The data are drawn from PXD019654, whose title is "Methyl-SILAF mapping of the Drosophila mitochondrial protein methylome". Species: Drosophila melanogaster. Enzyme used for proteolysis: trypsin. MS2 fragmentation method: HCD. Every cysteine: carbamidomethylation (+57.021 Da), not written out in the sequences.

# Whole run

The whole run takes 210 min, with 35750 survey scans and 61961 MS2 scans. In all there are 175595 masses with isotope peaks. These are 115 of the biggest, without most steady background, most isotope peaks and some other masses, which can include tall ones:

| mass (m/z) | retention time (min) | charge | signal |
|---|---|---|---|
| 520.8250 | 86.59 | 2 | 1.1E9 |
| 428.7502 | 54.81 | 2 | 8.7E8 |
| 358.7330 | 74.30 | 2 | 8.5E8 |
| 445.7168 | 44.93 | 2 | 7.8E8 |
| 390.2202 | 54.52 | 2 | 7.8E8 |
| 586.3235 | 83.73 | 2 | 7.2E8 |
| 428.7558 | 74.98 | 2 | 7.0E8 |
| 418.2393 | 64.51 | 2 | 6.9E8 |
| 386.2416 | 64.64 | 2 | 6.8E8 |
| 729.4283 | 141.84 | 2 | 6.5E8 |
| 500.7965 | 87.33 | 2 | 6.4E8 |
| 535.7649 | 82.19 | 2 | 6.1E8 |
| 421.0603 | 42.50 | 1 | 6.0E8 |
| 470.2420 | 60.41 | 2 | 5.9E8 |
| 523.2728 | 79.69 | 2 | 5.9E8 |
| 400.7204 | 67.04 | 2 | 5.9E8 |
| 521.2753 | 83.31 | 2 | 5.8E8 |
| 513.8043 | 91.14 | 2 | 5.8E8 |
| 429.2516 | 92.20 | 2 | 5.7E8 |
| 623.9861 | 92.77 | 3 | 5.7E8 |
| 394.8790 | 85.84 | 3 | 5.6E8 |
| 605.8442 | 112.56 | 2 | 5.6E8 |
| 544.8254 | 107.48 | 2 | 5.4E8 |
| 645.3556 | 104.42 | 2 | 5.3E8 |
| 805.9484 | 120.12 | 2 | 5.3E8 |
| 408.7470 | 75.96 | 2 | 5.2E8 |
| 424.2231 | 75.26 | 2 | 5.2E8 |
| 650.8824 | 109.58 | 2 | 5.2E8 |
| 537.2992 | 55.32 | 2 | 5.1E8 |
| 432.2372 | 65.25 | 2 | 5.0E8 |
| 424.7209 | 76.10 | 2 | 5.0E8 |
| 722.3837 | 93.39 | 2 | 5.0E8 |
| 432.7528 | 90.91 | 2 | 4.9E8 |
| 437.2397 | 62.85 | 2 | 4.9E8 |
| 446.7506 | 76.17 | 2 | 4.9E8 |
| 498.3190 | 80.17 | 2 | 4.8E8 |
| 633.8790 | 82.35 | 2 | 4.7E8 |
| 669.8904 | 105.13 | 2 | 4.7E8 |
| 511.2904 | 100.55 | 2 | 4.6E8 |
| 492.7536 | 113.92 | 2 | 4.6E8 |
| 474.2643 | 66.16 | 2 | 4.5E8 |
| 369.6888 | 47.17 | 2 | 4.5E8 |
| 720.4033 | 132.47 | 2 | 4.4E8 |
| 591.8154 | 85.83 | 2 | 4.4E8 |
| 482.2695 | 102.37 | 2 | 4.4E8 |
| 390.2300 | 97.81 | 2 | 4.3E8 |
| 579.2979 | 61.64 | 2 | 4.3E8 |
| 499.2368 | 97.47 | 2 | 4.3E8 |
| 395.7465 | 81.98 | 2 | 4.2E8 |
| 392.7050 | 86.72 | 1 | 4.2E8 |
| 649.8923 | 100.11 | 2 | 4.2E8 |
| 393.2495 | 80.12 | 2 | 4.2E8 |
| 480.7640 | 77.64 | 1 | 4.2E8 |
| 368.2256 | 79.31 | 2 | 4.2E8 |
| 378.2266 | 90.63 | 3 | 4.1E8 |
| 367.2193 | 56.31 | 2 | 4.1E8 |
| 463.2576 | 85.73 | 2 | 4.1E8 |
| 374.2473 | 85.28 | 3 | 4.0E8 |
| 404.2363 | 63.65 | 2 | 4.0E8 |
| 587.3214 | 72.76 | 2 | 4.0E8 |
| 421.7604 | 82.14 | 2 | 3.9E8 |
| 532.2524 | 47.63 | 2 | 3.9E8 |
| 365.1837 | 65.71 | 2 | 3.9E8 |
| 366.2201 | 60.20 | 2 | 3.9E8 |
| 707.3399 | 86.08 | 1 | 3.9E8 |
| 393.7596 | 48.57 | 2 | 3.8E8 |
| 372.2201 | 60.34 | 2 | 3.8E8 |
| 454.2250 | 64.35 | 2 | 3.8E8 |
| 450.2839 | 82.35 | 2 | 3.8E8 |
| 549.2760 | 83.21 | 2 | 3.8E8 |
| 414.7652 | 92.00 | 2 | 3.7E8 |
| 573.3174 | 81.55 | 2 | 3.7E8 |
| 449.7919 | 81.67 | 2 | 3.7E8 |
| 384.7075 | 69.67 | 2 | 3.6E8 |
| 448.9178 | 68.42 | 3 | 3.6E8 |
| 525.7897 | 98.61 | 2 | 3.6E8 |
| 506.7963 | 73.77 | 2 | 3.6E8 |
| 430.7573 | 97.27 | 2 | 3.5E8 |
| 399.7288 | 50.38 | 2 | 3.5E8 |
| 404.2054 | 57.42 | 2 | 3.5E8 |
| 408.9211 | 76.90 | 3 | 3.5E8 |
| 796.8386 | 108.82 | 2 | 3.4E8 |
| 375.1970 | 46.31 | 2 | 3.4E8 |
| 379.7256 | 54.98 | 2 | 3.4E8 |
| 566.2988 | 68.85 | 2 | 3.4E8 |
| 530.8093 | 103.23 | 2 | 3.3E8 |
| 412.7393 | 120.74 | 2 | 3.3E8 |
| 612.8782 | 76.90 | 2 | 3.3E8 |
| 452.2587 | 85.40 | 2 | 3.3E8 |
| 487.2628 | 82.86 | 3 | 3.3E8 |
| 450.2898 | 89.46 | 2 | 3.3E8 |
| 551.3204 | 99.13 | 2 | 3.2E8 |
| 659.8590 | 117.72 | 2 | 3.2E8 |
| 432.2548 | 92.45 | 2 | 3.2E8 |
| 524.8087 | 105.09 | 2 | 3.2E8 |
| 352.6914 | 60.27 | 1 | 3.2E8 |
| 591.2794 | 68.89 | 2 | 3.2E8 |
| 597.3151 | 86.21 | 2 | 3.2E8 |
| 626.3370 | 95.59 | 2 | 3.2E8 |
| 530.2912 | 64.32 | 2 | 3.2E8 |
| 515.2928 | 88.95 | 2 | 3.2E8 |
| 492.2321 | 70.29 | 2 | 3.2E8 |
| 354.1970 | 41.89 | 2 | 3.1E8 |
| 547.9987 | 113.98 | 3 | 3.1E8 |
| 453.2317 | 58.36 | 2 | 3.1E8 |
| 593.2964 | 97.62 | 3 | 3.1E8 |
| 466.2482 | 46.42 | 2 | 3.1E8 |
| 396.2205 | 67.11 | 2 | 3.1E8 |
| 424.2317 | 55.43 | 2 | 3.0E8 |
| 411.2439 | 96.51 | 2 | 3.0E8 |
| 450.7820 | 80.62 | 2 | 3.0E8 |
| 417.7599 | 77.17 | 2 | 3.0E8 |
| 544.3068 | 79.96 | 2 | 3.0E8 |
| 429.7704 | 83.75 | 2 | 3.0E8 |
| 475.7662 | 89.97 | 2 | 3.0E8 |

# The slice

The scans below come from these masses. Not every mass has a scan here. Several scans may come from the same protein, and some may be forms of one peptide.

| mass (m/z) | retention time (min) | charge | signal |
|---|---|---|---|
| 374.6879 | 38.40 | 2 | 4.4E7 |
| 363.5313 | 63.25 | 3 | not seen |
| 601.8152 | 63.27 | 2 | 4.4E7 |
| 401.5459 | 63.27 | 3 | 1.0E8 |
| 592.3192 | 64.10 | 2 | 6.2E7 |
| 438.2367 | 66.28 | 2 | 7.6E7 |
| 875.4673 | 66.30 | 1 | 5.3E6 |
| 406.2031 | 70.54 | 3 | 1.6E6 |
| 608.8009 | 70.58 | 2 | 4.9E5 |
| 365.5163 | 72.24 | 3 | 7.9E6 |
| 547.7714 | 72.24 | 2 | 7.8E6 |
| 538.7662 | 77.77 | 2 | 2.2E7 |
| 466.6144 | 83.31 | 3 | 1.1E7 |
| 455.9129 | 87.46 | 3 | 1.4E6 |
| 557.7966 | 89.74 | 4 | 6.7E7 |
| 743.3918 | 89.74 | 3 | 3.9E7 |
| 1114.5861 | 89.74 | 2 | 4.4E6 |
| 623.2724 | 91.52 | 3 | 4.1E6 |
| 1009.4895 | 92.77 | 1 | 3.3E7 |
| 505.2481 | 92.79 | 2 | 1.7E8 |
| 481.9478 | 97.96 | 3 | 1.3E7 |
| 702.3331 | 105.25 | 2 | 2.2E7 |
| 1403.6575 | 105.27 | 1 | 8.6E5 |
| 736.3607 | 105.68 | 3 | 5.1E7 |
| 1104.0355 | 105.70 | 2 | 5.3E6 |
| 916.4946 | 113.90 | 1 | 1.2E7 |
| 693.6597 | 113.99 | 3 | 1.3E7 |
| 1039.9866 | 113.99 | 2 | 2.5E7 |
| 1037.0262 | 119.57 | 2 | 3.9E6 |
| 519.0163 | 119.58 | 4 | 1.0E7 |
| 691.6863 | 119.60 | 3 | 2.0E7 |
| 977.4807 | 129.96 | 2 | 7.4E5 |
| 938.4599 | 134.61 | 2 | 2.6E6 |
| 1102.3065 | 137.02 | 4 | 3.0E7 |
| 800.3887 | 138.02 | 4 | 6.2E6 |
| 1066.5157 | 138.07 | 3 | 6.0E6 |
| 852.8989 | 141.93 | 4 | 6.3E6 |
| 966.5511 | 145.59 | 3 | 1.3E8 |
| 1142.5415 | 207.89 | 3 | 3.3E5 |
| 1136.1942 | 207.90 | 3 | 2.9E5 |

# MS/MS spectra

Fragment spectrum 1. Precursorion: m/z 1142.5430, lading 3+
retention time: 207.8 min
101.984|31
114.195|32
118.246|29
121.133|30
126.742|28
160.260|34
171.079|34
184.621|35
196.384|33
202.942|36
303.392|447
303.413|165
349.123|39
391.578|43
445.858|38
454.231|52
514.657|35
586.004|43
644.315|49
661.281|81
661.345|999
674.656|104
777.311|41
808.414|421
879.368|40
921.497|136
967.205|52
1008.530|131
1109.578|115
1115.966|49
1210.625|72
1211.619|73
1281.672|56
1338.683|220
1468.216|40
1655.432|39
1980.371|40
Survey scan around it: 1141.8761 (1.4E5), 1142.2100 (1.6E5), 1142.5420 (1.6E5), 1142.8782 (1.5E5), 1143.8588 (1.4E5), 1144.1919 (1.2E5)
Peptide: GVDSISCTGM[+15.9949]ATICNMGAEIGATTSLFPFNQR picked at isotope +3 (low) or GVDSISCTGMATICNM[+15.9949]GAEIGATTSLFPFNQR picked at isotope +3 (low)
From: Aconitate hydratase, mitochondrial (mAcon1, Q9VIE8)
Annotation (best match): 661.345 (y5) | 808.414 (y6) | 1338.683 (y12) | 921.497 (y7) | 1008.530 (y8) | 1109.578 (y9) | 1211.619 (y10 M+1) | 1210.625 (y10) | 1281.672 (y11) | 454.231 (b5-H2O) | 644.315 (y5-NH3)

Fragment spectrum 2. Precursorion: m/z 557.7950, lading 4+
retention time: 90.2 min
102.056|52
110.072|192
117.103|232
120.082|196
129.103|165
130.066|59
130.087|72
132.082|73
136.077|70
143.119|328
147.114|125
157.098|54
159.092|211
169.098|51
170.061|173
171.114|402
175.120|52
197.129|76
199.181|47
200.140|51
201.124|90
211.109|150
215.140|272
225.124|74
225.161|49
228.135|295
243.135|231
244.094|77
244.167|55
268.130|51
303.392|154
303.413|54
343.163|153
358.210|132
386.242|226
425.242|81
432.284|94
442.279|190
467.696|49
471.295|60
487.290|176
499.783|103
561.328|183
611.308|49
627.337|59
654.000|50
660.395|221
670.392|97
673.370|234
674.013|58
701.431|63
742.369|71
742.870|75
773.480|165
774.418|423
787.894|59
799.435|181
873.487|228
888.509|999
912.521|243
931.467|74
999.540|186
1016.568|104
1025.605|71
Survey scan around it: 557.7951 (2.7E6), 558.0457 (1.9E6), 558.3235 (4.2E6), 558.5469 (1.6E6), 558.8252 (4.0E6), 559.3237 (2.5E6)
Peptide: VAVPSTVHCDHLIEAQIGGPK (very high)
From: Aconitate hydratase, mitochondrial (mAcon1, Q9VIE8)
Annotation: 171.114 (b2) | 143.119 (a2) | 912.521 (y9) | 110.072 (imm(H)) | 799.435 (y8) | 129.103 (y1-H2O) | 358.210 (y4) | 147.114 (y1) | 670.392 (y7) | 931.467 (y17²⁺) | 130.087 (y1-NH3) | 1025.605 (y10) | 471.295 (y5) | 787.894 (y14²⁺) | 244.167 (y2) | 102.056 (imm(E))
Likely also present: VQDLVEATLK [z=2] - 228.135 (b2) | 343.163 (b3) | 432.284 (y4) | 561.328 (y5) | 660.395 (y6) | 773.480 (y7) | 888.509 (y8) | 1016.568 (y9)

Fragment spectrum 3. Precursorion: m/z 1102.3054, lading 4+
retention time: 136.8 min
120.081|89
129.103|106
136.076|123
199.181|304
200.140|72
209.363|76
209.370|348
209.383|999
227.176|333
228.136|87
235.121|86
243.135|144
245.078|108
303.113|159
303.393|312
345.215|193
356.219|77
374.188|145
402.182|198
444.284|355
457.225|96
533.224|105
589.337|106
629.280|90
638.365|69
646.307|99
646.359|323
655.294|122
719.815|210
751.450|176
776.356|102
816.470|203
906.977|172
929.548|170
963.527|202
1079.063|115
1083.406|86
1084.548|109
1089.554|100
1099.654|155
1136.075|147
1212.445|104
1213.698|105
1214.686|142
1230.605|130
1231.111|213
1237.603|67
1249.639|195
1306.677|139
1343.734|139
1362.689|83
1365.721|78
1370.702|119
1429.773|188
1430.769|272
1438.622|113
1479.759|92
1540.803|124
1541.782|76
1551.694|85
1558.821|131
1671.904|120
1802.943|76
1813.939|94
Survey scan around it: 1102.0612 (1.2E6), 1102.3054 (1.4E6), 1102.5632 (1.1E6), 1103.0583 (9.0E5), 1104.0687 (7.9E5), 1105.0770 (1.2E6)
Peptide: ILSADKNCEYDELIEINLDTLEPHVNGPFTPDLGHPISK picked at isotope +2 (high)
From: Aconitate hydratase, mitochondrial (mAcon1, Q9VIE8)
Annotation: 444.284 (y4) | 227.176 (b2) | 199.181 (a2) | 719.815 (b12²⁺) | 963.527 (y9) | 1249.639 (y23²⁺) | 751.450 (y7) | 906.977 (y17²⁺) | 1136.075 (y21²⁺) | 136.076 (imm(Y)) | 655.294 (b11²⁺) | 1370.702 (y25²⁺) | 1438.622 (b12) | 129.103 (y1-H2O) | 776.356 (b13²⁺) | 1479.759 (y14) | 120.081 (imm(F)) | 1551.694 (b13) | 1365.721 (y13) | 356.219 (internal ELI) | 638.365 (y6)

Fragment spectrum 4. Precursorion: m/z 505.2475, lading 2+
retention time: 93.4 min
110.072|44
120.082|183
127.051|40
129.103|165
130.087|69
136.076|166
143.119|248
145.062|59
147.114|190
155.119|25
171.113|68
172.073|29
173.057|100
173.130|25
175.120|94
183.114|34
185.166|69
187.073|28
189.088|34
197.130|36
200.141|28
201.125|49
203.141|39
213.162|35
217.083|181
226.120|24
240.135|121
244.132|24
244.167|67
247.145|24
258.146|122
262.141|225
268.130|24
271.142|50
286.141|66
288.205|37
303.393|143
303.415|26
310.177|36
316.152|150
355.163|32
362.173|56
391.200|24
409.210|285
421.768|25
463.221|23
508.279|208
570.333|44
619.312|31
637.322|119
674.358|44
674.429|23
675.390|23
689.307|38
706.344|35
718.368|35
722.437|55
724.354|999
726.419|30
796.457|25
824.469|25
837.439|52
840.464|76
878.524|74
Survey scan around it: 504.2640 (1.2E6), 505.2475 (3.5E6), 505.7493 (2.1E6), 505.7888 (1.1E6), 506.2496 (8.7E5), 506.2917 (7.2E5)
Peptide: DGISEVFDK (very high)
From: Aconitate hydratase, mitochondrial (mAcon1, Q9VIE8)
Annotation: 724.354 (y6) | 409.210 (y3) | 143.119 (internal GI-CO) | 262.141 (y2) | 508.279 (y4) | 147.114 (y1) | 120.082 (imm(F)) | 217.083 (internal SE) | 129.103 (y1-H2O) | 316.152 (internal SEV) | 258.146 (a3) | 637.322 (y5) | 173.057 (b2) | 130.087 (y1-NH3) | 171.113 (internal GI) | 286.141 (b3) | 145.062 (a2) | 362.173 (internal VFD) | 837.439 (y7) | 201.125 (internal IS) | 706.344 (y6-H2O) | 189.088 (internal SE-CO) | 183.114 (internal IS-H2O) | 355.163 (b4-H2O) | 619.312 (y5-H2O) | 173.130 (internal IS-CO) | 247.145 (internal VF) | 268.130 (b3-H2O) | 244.132 (y2-H2O) | 391.200 (y3-H2O) | 463.221 (internal SEVF)

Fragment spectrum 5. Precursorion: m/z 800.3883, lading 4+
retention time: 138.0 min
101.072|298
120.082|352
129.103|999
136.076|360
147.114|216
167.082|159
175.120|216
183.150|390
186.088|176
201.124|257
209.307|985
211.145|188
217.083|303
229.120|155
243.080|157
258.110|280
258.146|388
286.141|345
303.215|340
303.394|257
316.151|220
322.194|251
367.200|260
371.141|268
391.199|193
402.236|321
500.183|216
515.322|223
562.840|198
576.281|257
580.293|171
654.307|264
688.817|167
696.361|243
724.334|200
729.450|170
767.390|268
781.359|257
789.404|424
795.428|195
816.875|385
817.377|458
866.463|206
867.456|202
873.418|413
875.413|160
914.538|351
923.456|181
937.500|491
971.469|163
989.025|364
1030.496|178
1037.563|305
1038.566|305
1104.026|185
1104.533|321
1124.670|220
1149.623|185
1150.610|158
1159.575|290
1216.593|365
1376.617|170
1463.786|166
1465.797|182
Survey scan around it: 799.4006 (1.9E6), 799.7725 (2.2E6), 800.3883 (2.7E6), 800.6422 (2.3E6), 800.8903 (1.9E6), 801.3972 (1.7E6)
Peptide: DGISEVFDKFGGTVLANACGPCIGQWDRK picked at isotope +1 (high)
From: Aconitate hydratase, mitochondrial (mAcon1, Q9VIE8)
Annotation: 129.103 (y1-H2O) | 817.377 (y14²⁺ M+1) | 789.404 (y6) | 873.418 (y15²⁺) | 258.146 (a3) | 816.875 (y14²⁺) | 1216.593 (y10) | 120.082 (imm(F)) | 286.141 (b3) | 303.215 (y2) | 1104.533 (y20²⁺ M+1) | 101.072 (imm(Q)) | 1159.575 (y9) | 781.359 (y13²⁺) | 316.151 (internal SEV) | 147.114 (y1) | 724.334 (y12²⁺) | 391.199 (internal FDK) | 1104.026 (y20²⁺) | 1030.496 (y19²⁺) | 580.293 (y9²⁺) | 1376.617 (y11) | 688.817 (y11²⁺) | 971.469 (y26³⁺)

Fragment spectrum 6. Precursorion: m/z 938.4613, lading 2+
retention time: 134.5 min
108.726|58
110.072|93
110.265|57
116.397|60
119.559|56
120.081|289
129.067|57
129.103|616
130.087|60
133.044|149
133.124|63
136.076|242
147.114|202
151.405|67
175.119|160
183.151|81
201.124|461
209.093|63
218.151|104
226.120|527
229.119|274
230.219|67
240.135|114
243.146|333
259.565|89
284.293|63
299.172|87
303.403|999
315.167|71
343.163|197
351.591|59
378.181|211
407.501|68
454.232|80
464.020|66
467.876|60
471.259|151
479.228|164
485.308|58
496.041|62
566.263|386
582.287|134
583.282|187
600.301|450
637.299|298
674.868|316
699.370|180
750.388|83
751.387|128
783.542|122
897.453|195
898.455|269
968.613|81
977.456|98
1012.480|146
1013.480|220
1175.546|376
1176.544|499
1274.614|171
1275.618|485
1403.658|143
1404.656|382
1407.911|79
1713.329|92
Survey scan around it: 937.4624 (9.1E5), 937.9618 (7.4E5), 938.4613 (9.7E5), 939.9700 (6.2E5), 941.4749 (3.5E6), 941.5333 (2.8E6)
Peptide: DLNKEVYDFLASTCAK picked at isotope +2 (very high)
From: Aconitate hydratase, mitochondrial (mAcon1, Q9VIE8)
Annotation: 129.103 (y1-H2O) | 1176.544 (y10 M+1) | 1275.618 (y11 M+1) | 201.124 (a2) | 600.301 (b5) | 566.263 (y5) | 1404.656 (y12 M+1) | 1175.546 (y10) | 243.146 (internal NK) | 637.299 (y6) | 120.081 (imm(F)) | 229.119 (b2) | 898.455 (y8 M+1) | 136.076 (imm(Y)) | 1013.480 (y9 M+1) | 378.181 (y3) | 147.114 (y1) | 343.163 (b3) | 897.453 (y8) | 699.370 (b6) | 1274.614 (y11) | 479.228 (y4) | 471.259 (b4) | 133.044 (imm(C(cam))) | 1012.480 (y9) | 1403.658 (y12) | 582.287 (b5-H2O) | 751.387 (y7 M+1) | 218.151 (y2) | 977.456 (b8) | 750.388 (y7) | 454.232 (b4-NH3) | 315.167 (a3) | 130.087 (y1-NH3)

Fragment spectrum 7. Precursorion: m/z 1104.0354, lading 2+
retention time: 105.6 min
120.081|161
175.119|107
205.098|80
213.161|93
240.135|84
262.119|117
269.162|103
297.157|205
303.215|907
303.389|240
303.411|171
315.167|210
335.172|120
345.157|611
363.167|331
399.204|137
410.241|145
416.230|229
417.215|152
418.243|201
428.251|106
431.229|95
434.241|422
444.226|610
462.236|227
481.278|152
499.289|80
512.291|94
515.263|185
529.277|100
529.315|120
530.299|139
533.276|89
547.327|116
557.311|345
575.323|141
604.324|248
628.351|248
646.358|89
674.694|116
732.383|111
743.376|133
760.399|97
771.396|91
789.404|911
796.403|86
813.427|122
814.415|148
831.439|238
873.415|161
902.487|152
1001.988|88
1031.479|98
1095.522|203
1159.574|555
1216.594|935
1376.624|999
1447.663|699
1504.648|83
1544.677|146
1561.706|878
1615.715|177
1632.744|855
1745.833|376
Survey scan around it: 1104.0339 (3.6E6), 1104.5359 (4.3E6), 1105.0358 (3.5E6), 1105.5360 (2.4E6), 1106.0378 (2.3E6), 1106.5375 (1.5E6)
Peptide: FGGTVLANACGPCIGQWDRK (very high)
From: Aconitate hydratase, mitochondrial (mAcon1, Q9VIE8)
Annotation: 1376.624 (y11) | 1216.594 (y10) | 789.404 (y6) | 303.215 (y2) | 1561.706 (y13) | 1632.744 (y14) | 1447.663 (y12) | 345.157 (b4-H2O) | 444.226 (b5-H2O) | 1159.574 (y9) | 434.241 (a5) | 1745.833 (y15) | 557.311 (b6-H2O) | 363.167 (b4) | 628.351 (b7-H2O) | 604.324 (y4) | 831.439 (b9) | 462.236 (b5) | 315.167 (internal GGTV) | 1095.522 (precursor-NH3²⁺) | 418.243 (y3) | 1615.715 (y14-NH3) | 120.081 (imm(F)) | 873.415 (y15²⁺) | 902.487 (y7) | 814.415 (b9-NH3) | 1544.677 (y13-NH3) | 575.323 (b6) | 743.376 (b8-NH3) | 813.427 (b9-H2O) | 335.172 (a4) | 262.119 (b3) | 547.327 (a6) | 732.383 (y5) | 760.399 (b8) | 213.161 (internal VL) | 771.396 (y6-H2O) | 646.358 (b7) | 1001.988 (y18²⁺) | 205.098 (b2)

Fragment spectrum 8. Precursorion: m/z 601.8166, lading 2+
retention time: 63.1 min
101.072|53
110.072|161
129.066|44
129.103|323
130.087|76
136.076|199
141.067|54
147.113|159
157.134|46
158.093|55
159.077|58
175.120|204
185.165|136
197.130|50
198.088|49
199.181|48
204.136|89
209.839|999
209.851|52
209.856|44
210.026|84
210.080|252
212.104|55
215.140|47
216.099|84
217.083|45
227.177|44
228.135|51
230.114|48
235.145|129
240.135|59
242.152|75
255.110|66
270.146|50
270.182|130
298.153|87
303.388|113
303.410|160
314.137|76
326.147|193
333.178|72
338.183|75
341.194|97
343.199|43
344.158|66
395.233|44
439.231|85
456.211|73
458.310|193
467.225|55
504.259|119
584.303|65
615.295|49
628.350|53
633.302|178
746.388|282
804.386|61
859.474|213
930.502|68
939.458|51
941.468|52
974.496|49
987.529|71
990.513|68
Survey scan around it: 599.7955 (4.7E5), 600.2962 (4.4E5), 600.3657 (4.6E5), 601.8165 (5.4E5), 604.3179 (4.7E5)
Peptide: GGTGAIIEYHGK (very high)
From: Aconitate hydratase, mitochondrial (mAcon1, Q9VIE8)
Annotation: 129.103 (y1-H2O) | 746.388 (y6) | 859.474 (y7) | 136.076 (imm(Y)) | 326.147 (b5-H2O) | 633.302 (y5) | 110.072 (imm(H)) | 147.113 (y1) | 504.259 (y4) | 341.194 (y3) | 204.136 (y2) | 439.231 (b6-H2O) | 216.099 (b3) | 130.087 (y1-NH3) | 242.152 (internal GAI) | 987.529 (y9) | 930.502 (y8) | 255.110 (b4-H2O) | 344.158 (b5) | 212.104 (internal TGA-H2O) | 615.295 (y5-H2O) | 198.088 (b3-H2O) | 230.114 (internal TGA) | 343.199 (internal TGAI)

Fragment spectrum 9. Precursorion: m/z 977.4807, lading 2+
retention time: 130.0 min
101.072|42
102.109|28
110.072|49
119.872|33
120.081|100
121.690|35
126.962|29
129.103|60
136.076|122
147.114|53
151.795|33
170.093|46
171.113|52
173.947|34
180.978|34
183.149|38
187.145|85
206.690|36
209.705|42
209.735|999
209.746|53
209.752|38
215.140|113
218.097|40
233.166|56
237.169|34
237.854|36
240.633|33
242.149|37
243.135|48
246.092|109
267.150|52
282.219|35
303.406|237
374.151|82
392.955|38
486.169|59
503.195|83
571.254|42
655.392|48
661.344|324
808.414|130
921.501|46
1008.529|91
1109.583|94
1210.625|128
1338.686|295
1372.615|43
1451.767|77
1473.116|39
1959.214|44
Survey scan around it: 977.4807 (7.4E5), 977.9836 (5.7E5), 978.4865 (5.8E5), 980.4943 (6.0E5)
Peptide: NMGAEIGATTSLFPFNQR (very high)
From: Aconitate hydratase, mitochondrial (mAcon1, Q9VIE8)
Annotation: 661.344 (y5) | 1338.686 (y12) | 808.414 (y6) | 1210.625 (y10) | 246.092 (b2) | 120.081 (imm(F)) | 1109.583 (y9) | 1008.529 (y8) | 503.195 (b5) | 374.151 (b4) | 1451.767 (y13) | 486.169 (b5-NH3) | 921.501 (y7) | 101.072 (imm(Q)) | 218.097 (a2) | 242.149 (internal IGA)

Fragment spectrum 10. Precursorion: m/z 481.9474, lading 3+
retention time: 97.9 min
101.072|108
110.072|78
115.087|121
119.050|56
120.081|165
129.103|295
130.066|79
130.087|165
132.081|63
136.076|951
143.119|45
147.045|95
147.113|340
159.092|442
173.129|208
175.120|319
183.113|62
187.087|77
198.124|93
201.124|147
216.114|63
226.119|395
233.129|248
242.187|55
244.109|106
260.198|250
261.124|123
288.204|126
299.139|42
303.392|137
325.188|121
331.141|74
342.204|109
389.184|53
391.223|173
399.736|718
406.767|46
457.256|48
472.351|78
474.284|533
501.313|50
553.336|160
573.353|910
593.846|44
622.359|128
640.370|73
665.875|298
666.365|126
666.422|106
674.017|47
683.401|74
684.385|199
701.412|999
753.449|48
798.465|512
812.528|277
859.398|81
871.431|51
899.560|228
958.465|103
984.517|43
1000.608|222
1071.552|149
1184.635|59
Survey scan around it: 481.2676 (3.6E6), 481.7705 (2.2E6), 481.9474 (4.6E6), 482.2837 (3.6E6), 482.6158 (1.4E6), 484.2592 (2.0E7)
Peptide: ISGWTSPKDVILK (very high)
From: Aconitate hydratase, mitochondrial (mAcon1, Q9VIE8)
Annotation: 159.092 (imm(W)) | 147.113 (y1) | 665.875 (y12²⁺) | 129.103 (y1-H2O) | 812.528 (y7) | 260.198 (y2) | 899.560 (y8) | 1000.608 (y9) | 173.129 (a2) | 130.087 (y1-NH3) | 553.336 (internal PKDVI) | 1071.552 (b10) | 201.124 (b2) | 622.359 (y11²⁺) | 666.422 (internal PKDVIL) | 472.351 (y4) | 331.141 (internal SGW) | 183.113 (b2-H2O) | 1184.635 (b11) | 242.187 (y2-H2O) | 406.767 (y7²⁺) | 593.846 (y10²⁺)
Likely also present: YPQVWLR [z=2] - 175.120 (y1) | 261.124 (b2) | 288.204 (y2) | 389.184 (b3) | 474.284 (y3) | 573.353 (y4) | 701.412 (y5) | 798.465 (y6)

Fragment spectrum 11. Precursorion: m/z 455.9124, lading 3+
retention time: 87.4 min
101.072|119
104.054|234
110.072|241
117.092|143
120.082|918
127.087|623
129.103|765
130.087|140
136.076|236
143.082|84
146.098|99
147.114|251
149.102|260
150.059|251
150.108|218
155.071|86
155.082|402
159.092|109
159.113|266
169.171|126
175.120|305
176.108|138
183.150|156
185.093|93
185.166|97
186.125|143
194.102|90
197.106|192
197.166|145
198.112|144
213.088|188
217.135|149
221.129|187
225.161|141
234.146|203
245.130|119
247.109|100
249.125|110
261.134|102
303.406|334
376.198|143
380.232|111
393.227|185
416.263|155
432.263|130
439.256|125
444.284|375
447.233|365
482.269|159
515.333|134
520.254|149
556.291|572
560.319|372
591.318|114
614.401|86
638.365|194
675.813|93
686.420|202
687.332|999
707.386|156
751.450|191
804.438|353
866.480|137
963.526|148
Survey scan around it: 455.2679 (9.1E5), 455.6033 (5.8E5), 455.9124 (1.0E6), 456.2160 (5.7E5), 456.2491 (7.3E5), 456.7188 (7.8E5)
Peptide: GPFTPDLGHPISK (very high)
From: Aconitate hydratase, mitochondrial (mAcon1, Q9VIE8)
Annotation: 120.082 (imm(F)) | 129.103 (y1-H2O) | 127.087 (a2) | 155.082 (b2) | 444.284 (y4) | 147.114 (y1) | 110.072 (imm(H)) | 234.146 (y2) | 638.365 (y6) | 751.450 (y7) | 482.269 (y9²⁺) | 520.254 (internal PDLGH) | 963.526 (y9) | 130.087 (y1-NH3) | 866.480 (y8)

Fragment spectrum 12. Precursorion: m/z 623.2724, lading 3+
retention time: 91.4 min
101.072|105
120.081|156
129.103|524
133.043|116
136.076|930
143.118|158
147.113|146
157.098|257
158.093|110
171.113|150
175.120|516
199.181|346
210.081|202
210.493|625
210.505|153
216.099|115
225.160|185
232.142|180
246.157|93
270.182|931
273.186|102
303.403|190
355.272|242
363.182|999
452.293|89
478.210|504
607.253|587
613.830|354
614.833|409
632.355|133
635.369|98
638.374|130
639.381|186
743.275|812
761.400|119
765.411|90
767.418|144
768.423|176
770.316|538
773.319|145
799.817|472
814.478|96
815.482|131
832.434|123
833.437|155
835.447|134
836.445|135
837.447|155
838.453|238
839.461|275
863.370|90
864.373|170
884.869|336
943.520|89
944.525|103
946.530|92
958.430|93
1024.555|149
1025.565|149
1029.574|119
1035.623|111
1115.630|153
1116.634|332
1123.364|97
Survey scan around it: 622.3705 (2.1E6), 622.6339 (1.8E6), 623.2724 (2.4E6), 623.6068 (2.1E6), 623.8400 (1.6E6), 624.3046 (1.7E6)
Peptide: no peptide assigned

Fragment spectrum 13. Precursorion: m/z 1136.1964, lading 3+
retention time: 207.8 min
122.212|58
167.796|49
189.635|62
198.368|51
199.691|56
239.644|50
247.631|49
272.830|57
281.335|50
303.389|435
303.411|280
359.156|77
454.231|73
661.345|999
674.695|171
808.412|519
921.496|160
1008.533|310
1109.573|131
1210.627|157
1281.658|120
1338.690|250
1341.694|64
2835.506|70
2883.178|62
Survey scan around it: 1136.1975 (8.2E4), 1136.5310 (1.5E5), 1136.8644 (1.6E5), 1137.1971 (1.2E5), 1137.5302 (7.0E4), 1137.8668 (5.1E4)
Compared with scan 9, the neutral mass is about 1452.62 Da heavier. Recurring here: scan 9's y5, y6, y7, y8, y9, y10 and y12.
Peptide: GVDSISCTGMATICNMGAEIGATTSLFPFNQR (high)
From: Aconitate hydratase, mitochondrial (mAcon1, Q9VIE8)
Annotation: 661.345 (y5) | 808.412 (y6) | 1008.533 (y8) | 1338.690 (y12) | 921.496 (y7) | 1210.627 (y10) | 1109.573 (y9) | 1281.658 (y11) | 359.156 (b4) | 454.231 (b5-H2O)

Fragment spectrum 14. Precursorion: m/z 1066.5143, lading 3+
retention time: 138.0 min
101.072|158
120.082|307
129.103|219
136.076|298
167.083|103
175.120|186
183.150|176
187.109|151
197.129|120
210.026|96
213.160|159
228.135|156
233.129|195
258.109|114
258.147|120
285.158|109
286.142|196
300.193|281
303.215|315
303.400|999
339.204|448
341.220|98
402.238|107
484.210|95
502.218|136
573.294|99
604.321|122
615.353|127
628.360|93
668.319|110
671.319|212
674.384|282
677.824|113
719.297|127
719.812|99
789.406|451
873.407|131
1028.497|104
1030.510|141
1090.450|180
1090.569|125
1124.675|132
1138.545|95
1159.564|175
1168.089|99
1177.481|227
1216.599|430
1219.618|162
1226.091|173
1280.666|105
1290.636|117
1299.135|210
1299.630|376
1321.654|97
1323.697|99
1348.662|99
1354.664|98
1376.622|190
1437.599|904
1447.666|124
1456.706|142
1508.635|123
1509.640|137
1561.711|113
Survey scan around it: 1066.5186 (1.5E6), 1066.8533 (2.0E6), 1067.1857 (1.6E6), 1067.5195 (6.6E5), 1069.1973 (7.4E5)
Against scan 7, this peptide measures about 990.46 Da heavier. Recurring here: that scan's y4, y6, y9, y10, y11, y12, y13 and y15²⁺.
Peptide: DGISEVFDKFGGTVLANACGPCIGQWDRK (very high)
From: Aconitate hydratase, mitochondrial (mAcon1, Q9VIE8)
Annotation: 789.406 (y6) | 1216.599 (y10) | 1299.630 (y23²⁺ M+1) | 303.215 (y2) | 120.082 (imm(F)) | 129.103 (y1-H2O) | 1299.135 (y23²⁺) | 286.142 (b3) | 1376.622 (y11) | 1159.564 (y9) | 101.072 (imm(Q)) | 1456.706 (y26²⁺) | 1030.510 (y19²⁺) | 502.218 (b5) | 873.407 (y15²⁺) | 1447.666 (y12) | 604.321 (y4) | 258.147 (a3) | 1290.636 (y23-NH3²⁺) | 1561.711 (y13) | 668.319 (b13-H2O²⁺) | 1168.089 (y21²⁺) | 1348.662 (y24²⁺) | 484.210 (b5-H2O) | 1138.545 (b10)

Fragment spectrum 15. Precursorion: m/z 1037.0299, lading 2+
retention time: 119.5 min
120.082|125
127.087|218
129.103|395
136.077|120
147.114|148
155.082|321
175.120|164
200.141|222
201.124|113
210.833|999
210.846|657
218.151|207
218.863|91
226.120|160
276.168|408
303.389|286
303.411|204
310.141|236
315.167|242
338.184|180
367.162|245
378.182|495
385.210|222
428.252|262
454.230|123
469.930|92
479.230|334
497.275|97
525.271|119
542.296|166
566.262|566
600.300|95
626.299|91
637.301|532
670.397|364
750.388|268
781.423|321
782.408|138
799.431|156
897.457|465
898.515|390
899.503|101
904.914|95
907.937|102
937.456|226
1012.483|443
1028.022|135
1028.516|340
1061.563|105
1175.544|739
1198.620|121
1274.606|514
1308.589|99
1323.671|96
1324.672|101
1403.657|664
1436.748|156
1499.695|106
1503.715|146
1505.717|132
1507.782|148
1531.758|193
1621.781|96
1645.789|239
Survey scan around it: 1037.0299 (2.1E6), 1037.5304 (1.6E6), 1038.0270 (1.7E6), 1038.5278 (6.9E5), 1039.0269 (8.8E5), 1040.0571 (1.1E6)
Peptide: AKDLNKEVYDFLASTCAK (very high)
From: Aconitate hydratase, mitochondrial (mAcon1, Q9VIE8)
Annotation: 1175.544 (y10) | 1403.657 (y12) | 566.262 (y5) | 637.301 (y6) | 1274.606 (y11) | 378.182 (y3) | 897.457 (y8) | 1012.483 (y9) | 129.103 (y1-H2O) | 670.397 (b6) | 1028.516 (precursor-NH3²⁺) | 479.230 (y4) | 781.423 (b7-H2O) | 750.388 (y7) | 428.252 (b4) | 315.167 (b3) | 1645.789 (y14) | 937.456 (y16²⁺) | 200.141 (b2) | 218.151 (y2) | 1531.758 (y13) | 542.296 (b5) | 799.431 (b7) | 1436.748 (b12) | 147.114 (y1) | 1507.782 (b13) | 782.408 (b7-NH3) | 1028.022 (precursor-H2O²⁺) | 120.082 (imm(F)) | 136.077 (imm(Y)) | 525.271 (b5-NH3) | 201.124 (y2-NH3) | 1061.563 (b9) | 1324.672 (b11 M+1) | 1323.671 (b11)

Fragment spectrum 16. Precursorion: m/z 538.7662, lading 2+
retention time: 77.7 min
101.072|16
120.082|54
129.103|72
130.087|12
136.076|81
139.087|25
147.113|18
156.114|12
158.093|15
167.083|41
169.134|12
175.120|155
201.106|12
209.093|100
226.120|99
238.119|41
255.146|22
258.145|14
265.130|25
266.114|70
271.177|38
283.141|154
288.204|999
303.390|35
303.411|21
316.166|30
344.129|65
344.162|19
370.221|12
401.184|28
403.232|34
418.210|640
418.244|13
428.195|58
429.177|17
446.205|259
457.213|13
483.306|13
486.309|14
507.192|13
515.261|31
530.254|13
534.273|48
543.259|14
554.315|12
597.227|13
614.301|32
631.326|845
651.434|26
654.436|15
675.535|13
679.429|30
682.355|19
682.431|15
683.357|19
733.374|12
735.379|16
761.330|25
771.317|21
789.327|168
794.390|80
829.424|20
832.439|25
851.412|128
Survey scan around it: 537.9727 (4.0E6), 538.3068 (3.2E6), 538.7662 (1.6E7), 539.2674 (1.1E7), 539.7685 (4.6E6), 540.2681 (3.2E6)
Peptide: KN[-17.0265]GYPMDIR (moderate)
From: Aconitate hydratase, mitochondrial (mAcon1, Q9VIE8), if the peptide is right
Annotation: 288.204 (y2) | 631.326 (y5) | 418.210 (a4) | 446.205 (b4) | 789.327 (b7) | 175.120 (y1) | 283.141 (b3) | 851.412 (y7) | 209.093 (b2-NH3) | 226.120 (b2) | 136.076 (imm(Y)) | 794.390 (y6) | 266.114 (b3-NH3) | 344.129 (internal PMD) | 428.195 (b4-H2O) | 534.273 (y4) | 271.177 (y2-NH3) | 403.232 (y3) | 614.301 (y5-NH3) | 515.261 (a5) | 316.166 (y5²⁺) | 265.130 (b3-H2O) | 761.330 (a7) | 255.146 (a3) | 771.317 (b7-H2O) | 429.177 (b4-NH3) | 158.093 (y1-NH3) | 543.259 (b5) | 530.254 (precursor-NH3²⁺) | 457.213 (internal PMDI) | 507.192 (internal YPMD)

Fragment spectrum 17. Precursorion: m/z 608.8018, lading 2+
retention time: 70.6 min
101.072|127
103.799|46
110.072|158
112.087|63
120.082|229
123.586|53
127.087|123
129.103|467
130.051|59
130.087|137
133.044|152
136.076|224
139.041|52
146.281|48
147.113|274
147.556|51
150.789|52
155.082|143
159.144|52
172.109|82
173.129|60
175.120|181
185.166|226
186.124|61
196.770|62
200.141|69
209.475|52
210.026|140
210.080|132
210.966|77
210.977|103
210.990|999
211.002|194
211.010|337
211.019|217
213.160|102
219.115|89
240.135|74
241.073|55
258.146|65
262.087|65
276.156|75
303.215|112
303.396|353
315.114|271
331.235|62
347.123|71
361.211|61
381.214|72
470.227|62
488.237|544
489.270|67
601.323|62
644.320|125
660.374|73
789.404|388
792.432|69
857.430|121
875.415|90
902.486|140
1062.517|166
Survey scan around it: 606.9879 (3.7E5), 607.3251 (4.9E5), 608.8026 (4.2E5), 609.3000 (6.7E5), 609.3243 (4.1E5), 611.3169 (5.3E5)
Compared with scan 7, this peptide measures about 990.47 Da lighter. The peaks in common include scan 7's y2, y6 and y7.
Peptide: GPCIGQWDRK (very high)
From: Aconitate hydratase, mitochondrial (mAcon1, Q9VIE8)
Annotation: 129.103 (y1-H2O) | 789.404 (y6) | 147.113 (y1) | 315.114 (b3) | 1062.517 (y8) | 133.044 (imm(C(cam))) | 155.082 (b2) | 902.486 (y7) | 130.087 (y1-NH3) | 101.072 (imm(Q)) | 127.087 (a2) | 303.215 (y2) | 112.087 (imm(R-NH3))

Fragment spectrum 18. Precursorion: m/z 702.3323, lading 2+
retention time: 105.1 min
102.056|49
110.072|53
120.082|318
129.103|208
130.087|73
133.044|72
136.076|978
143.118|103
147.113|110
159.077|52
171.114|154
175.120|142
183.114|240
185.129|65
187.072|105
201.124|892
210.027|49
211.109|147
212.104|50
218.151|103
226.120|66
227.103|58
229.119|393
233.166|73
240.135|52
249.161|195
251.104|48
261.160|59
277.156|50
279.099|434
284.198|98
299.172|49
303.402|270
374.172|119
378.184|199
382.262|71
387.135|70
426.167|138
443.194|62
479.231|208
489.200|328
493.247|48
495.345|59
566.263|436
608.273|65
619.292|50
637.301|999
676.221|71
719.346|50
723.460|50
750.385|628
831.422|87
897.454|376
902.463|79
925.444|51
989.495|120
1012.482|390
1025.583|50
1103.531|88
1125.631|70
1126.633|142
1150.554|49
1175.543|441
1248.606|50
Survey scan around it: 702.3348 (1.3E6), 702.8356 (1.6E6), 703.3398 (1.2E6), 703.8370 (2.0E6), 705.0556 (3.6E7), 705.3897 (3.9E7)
Compared with scan 15, the neutral mass is about 669.40 Da lighter. Recurring here: scan 15's y3, y4, y5, y6, y7, y8, y9 and y10.
Peptide: EVYDFLASTCAK (very high)
From: Aconitate hydratase, mitochondrial (mAcon1, Q9VIE8)
Annotation: 637.301 (y6) | 136.076 (imm(Y)) | 201.124 (a2) | 750.385 (y7) | 1175.543 (y10) | 566.263 (y5) | 279.099 (internal YD) | 229.119 (b2) | 1012.482 (y9) | 897.454 (y8) | 489.200 (b4-H2O) | 120.082 (imm(F)) | 129.103 (y1-H2O) | 479.231 (y4) | 378.184 (y3) | 211.109 (b2-H2O) | 426.167 (internal YDF) | 374.172 (b3-H2O) | 147.113 (y1) | 218.151 (y2) | 233.166 (internal FL-CO) | 130.087 (y1-NH3) | 133.044 (imm(C(cam))) | 185.129 (internal LA) | 261.160 (internal FL) | 159.077 (internal AS) | 619.292 (y6-H2O) | 102.056 (a1) | 251.104 (internal YD-CO)

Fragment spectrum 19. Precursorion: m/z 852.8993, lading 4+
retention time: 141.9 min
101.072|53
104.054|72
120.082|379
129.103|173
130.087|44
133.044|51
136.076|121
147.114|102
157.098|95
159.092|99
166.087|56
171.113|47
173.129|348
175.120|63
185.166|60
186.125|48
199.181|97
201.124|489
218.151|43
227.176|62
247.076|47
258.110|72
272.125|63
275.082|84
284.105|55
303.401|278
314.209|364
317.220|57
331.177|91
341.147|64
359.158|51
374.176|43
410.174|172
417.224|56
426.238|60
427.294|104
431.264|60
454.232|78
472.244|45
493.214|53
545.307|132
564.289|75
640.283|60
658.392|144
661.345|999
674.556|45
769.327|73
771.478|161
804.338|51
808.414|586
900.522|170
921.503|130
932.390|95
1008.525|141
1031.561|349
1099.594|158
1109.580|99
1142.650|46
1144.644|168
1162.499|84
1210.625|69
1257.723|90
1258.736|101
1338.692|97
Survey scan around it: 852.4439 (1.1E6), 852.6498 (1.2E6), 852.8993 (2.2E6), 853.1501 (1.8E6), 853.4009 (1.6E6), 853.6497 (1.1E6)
Peptide: GVDSISCTGMATICNMGAEIGATTSLFPFNQR picked at isotope +2 (high)
From: Aconitate hydratase, mitochondrial (mAcon1, Q9VIE8)
Annotation: 661.345 (y5) | 808.414 (y6) | 201.124 (internal SI) | 120.082 (imm(F)) | 173.129 (internal SI-CO) | 129.103 (a2) | 1008.525 (y8) | 921.503 (y7) | 1109.580 (y9) | 1338.692 (y12) | 157.098 (b2) | 331.177 (y5²⁺) | 1162.499 (b12-H2O) | 275.082 (internal CN) | 454.232 (b5-H2O) | 564.289 (y4) | 258.110 (internal GAE) | 104.054 (imm(M)) | 1210.625 (y10) | 341.147 (b4-H2O) | 272.125 (b3) | 175.120 (y1) | 417.224 (y3) | 101.072 (imm(Q)) | 359.158 (b4) | 133.044 (imm(C(cam))) | 171.113 (internal IG) | 472.244 (b5)

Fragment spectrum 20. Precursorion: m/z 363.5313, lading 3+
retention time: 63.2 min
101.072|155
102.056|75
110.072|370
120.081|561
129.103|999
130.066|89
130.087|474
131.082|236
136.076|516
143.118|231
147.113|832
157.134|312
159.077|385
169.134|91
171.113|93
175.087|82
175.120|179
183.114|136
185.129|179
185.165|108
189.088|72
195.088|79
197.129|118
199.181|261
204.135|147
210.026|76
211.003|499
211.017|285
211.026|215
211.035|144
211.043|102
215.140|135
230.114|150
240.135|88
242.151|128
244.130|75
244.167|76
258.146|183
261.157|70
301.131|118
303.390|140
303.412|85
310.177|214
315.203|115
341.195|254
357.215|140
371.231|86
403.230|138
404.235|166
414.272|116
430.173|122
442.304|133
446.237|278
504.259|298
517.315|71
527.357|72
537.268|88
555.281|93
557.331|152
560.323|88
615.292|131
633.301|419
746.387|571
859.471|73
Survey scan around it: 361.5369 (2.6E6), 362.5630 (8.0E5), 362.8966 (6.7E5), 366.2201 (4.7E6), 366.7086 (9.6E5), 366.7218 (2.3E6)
Against scan 8, this peptide measures about 114.05 Da lighter. The peaks in common include that scan's y1, y2, y3, y4, y5, y6 and y7. Moved by the same mass: that scan's b5 to 230.114 (b3 here).
Peptide: TGAIIEYHGK (very high)
From: Aconitate hydratase, mitochondrial (mAcon1, Q9VIE8)
Annotation: 129.103 (y1-H2O) | 147.113 (y1) | 746.387 (y6) | 136.076 (imm(Y)) | 130.087 (y1-NH3) | 633.301 (y5) | 159.077 (b2) | 110.072 (imm(H)) | 504.259 (y4) | 341.195 (y3) | 131.082 (a2) | 230.114 (b3) | 204.135 (y2) | 615.292 (y5-H2O) | 242.151 (internal GAI) | 430.173 (internal EYH) | 102.056 (imm(E)) | 859.471 (y7)

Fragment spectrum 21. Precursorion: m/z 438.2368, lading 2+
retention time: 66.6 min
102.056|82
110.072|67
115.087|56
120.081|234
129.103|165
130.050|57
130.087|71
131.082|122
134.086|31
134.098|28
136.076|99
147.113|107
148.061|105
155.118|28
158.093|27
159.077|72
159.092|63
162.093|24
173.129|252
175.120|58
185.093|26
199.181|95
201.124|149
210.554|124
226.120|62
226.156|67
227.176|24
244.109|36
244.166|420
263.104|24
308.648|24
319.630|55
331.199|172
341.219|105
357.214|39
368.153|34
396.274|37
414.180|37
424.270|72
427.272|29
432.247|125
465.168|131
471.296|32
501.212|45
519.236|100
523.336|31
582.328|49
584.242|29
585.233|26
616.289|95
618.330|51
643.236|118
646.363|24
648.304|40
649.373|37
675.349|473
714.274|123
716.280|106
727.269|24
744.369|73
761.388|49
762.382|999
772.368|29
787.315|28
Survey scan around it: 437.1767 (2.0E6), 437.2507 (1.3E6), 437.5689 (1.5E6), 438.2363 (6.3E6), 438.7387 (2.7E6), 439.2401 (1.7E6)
Against scan 10, this peptide measures about 568.36 Da lighter. The peaks in common include scan 10's b2 and y1. Moved by the same mass: that scan's y7 to 244.166 (y2 here), y8 to 331.199 (y3 here), y9 to 432.247 (y4 here).
Peptide: ISGWTSPK (very high)
From: Aconitate hydratase, mitochondrial (mAcon1, Q9VIE8)
Annotation: 762.382 (y7) | 675.349 (y6) | 244.166 (y2) | 173.129 (a2) | 331.199 (y3) | 129.103 (y1-H2O) | 201.124 (b2) | 432.247 (y4) | 147.113 (y1) | 744.369 (y7-H2O) | 130.087 (y1-NH3) | 226.156 (y2-H2O) | 159.092 (imm(W)) | 618.330 (y5) | 244.109 (internal GW) | 185.093 (internal SP)

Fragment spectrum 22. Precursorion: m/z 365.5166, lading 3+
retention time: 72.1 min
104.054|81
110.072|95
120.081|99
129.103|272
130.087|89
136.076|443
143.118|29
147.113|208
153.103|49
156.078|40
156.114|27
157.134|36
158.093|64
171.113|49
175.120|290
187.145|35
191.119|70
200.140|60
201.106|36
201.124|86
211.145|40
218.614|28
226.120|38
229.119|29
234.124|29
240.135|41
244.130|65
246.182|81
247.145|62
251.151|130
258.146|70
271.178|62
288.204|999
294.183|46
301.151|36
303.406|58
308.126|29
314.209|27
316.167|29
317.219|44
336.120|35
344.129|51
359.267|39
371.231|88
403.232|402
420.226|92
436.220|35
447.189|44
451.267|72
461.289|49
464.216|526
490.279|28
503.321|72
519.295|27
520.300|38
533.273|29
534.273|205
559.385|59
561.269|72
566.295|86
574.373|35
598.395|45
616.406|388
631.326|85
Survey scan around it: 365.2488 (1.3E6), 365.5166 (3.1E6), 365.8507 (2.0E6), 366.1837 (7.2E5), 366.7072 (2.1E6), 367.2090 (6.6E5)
Peptide: KN[+0.9840]GYPMDIR (very high)
From: Aconitate hydratase, mitochondrial (mAcon1, Q9VIE8)
Annotation: 288.204 (y2) | 464.216 (b4) | 136.076 (imm(Y)) | 403.232 (y3) | 175.120 (y1) | 534.273 (y4) | 201.124 (internal DI-CO) | 631.326 (y5) | 104.054 (imm(M)) | 561.269 (b5) | 244.130 (b2) | 158.093 (y1-NH3) | 271.178 (y2-NH3) | 344.129 (internal PMD) | 447.189 (b4-NH3) | 226.120 (b2-H2O) | 301.151 (b3) | 336.120 (internal N[+0.9840]GY) | 436.220 (a4) | 229.119 (internal DI) | 316.167 (y5²⁺) | 533.273 (a5)

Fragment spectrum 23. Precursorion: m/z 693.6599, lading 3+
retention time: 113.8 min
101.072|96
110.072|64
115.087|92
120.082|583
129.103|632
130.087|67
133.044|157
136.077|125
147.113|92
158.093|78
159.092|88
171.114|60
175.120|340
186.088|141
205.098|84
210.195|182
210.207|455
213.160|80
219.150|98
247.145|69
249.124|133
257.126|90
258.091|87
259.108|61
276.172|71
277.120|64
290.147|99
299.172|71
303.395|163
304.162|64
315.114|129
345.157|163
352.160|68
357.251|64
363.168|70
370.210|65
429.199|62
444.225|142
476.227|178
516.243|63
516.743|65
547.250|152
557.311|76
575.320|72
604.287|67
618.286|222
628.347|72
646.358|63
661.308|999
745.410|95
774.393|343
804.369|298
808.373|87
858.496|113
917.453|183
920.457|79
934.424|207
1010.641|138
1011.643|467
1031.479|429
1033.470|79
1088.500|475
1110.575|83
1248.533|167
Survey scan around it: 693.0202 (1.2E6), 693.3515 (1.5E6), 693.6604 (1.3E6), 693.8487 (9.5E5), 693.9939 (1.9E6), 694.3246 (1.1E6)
Compared with scan 7, this peptide measures about 128.10 Da lighter. Shared peaks include scan 7's b2, b4, b6 and b7. Shifted by that mass: that scan's y2 to 175.120 (y1 here), y3 to 290.147 (y2 here), y4 to 476.227 (y3 here), y5 to 604.287 (y4 here), y6 to 661.308 (y5 here).
Peptide: FGGTVLANACGPCIGQWDR (very high)
From: Aconitate hydratase, mitochondrial (mAcon1, Q9VIE8)
Annotation: 661.308 (y5) | 120.082 (imm(F)) | 1088.500 (y9) | 1031.479 (y8) | 774.393 (y6) | 175.120 (y1) | 934.424 (y7) | 476.227 (y3) | 1248.533 (y10) | 345.157 (b4-H2O) | 133.044 (imm(C(cam))) | 444.225 (b5-H2O) | 186.088 (internal AN) | 315.114 (internal CGP) | 290.147 (y2) | 101.072 (imm(Q)) | 257.126 (internal ANA) | 159.092 (imm(W)) | 258.091 (internal PC) | 205.098 (b2) | 213.160 (internal VL) | 158.093 (y1-NH3) | 557.311 (b6-H2O) | 575.320 (b6) | 628.347 (b7-H2O) | 299.172 (internal LAN) | 363.168 (b4) | 604.287 (y4) | 516.743 (y8²⁺ M+1) | 370.210 (internal LANA) | 516.243 (y8²⁺) | 646.358 (b7) | 171.114 (internal IG)

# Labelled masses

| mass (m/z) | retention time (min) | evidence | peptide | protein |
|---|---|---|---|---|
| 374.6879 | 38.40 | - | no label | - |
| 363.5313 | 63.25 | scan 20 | TGAIIEYHGK | mAcon1 |
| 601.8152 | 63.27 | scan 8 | GGTGAIIEYHGK | mAcon1 |
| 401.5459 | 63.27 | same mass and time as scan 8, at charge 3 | GGTGAIIEYHGK | mAcon1 |
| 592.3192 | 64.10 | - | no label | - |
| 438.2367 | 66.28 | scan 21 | ISGWTSPK | mAcon1 |
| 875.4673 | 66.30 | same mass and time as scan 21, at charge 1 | ISGWTSPK | mAcon1 |
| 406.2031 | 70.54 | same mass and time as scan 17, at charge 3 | GPCIGQWDRK | mAcon1 |
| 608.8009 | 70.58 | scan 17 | GPCIGQWDRK | mAcon1 |
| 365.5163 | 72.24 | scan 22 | KN[+0.9840]GYPMDIR | mAcon1 |
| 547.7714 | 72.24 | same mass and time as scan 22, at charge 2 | KN[+0.9840]GYPMDIR | mAcon1 |
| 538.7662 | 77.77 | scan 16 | KN[-17.0265]GYPMDIR (uncertain) | mAcon1, if the peptide is right |
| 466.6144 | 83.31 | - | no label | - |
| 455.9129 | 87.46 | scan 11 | GPFTPDLGHPISK | mAcon1 |
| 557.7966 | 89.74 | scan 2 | VAVPSTVHCDHLIEAQIGGPK | mAcon1 |
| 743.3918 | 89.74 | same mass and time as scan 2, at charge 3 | VAVPSTVHCDHLIEAQIGGPK | mAcon1 |
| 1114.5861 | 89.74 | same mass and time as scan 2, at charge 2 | VAVPSTVHCDHLIEAQIGGPK | mAcon1 |
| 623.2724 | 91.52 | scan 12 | no label | - |
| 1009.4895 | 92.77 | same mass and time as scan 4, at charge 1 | DGISEVFDK | mAcon1 |
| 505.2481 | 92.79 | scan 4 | DGISEVFDK | mAcon1 |
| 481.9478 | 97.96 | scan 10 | ISGWTSPKDVILK | mAcon1 |
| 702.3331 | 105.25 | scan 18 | EVYDFLASTCAK | mAcon1 |
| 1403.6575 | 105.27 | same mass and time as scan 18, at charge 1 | EVYDFLASTCAK | mAcon1 |
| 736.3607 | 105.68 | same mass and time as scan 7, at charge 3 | FGGTVLANACGPCIGQWDRK | mAcon1 |
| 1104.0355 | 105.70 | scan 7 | FGGTVLANACGPCIGQWDRK | mAcon1 |
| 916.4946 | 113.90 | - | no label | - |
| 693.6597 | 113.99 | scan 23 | FGGTVLANACGPCIGQWDR | mAcon1 |
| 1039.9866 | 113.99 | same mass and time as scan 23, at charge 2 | FGGTVLANACGPCIGQWDR | mAcon1 |
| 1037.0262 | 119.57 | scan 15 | AKDLNKEVYDFLASTCAK | mAcon1 |
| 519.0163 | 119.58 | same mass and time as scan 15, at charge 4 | AKDLNKEVYDFLASTCAK | mAcon1 |
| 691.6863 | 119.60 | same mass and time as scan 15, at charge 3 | AKDLNKEVYDFLASTCAK | mAcon1 |
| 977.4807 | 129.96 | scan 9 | NMGAEIGATTSLFPFNQR | mAcon1 |
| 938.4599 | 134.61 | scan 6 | DLNKEVYDFLASTCAK picked at isotope +2 | mAcon1 |
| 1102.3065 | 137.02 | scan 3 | ILSADKNCEYDELIEINLDTLEPHVNGPFTPDLGHPISK picked at isotope +2 | mAcon1 |
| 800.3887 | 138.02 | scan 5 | DGISEVFDKFGGTVLANACGPCIGQWDRK picked at isotope +1 | mAcon1 |
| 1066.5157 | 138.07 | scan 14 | DGISEVFDKFGGTVLANACGPCIGQWDRK | mAcon1 |
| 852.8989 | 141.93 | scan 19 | GVDSISCTGMATICNMGAEIGATTSLFPFNQR picked at isotope +2 | mAcon1 |
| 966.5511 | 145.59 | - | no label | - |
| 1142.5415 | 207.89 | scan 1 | GVDSISCTGM[+15.9949]ATICNMGAEIGATTSLFPFNQR picked at isotope +3 (site uncertain) | mAcon1 |
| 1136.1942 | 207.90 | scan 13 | GVDSISCTGMATICNMGAEIGATTSLFPFNQR | mAcon1 |

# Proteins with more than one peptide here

- Scans 1, 2, 3, 4, 5, 6, 7, 8, 9, 10, 11, 13, 14, 15, 17, 18, 19, 20, 21, 22 and 23: 18 peptides of Aconitate hydratase, mitochondrial (mAcon1, Q9VIE8). These scans cover residues 125-145, 150-167, 245-257, 266-309, 333-371, 378-386 and 438-466 of its 787 residues. Scan 16 may belong here too.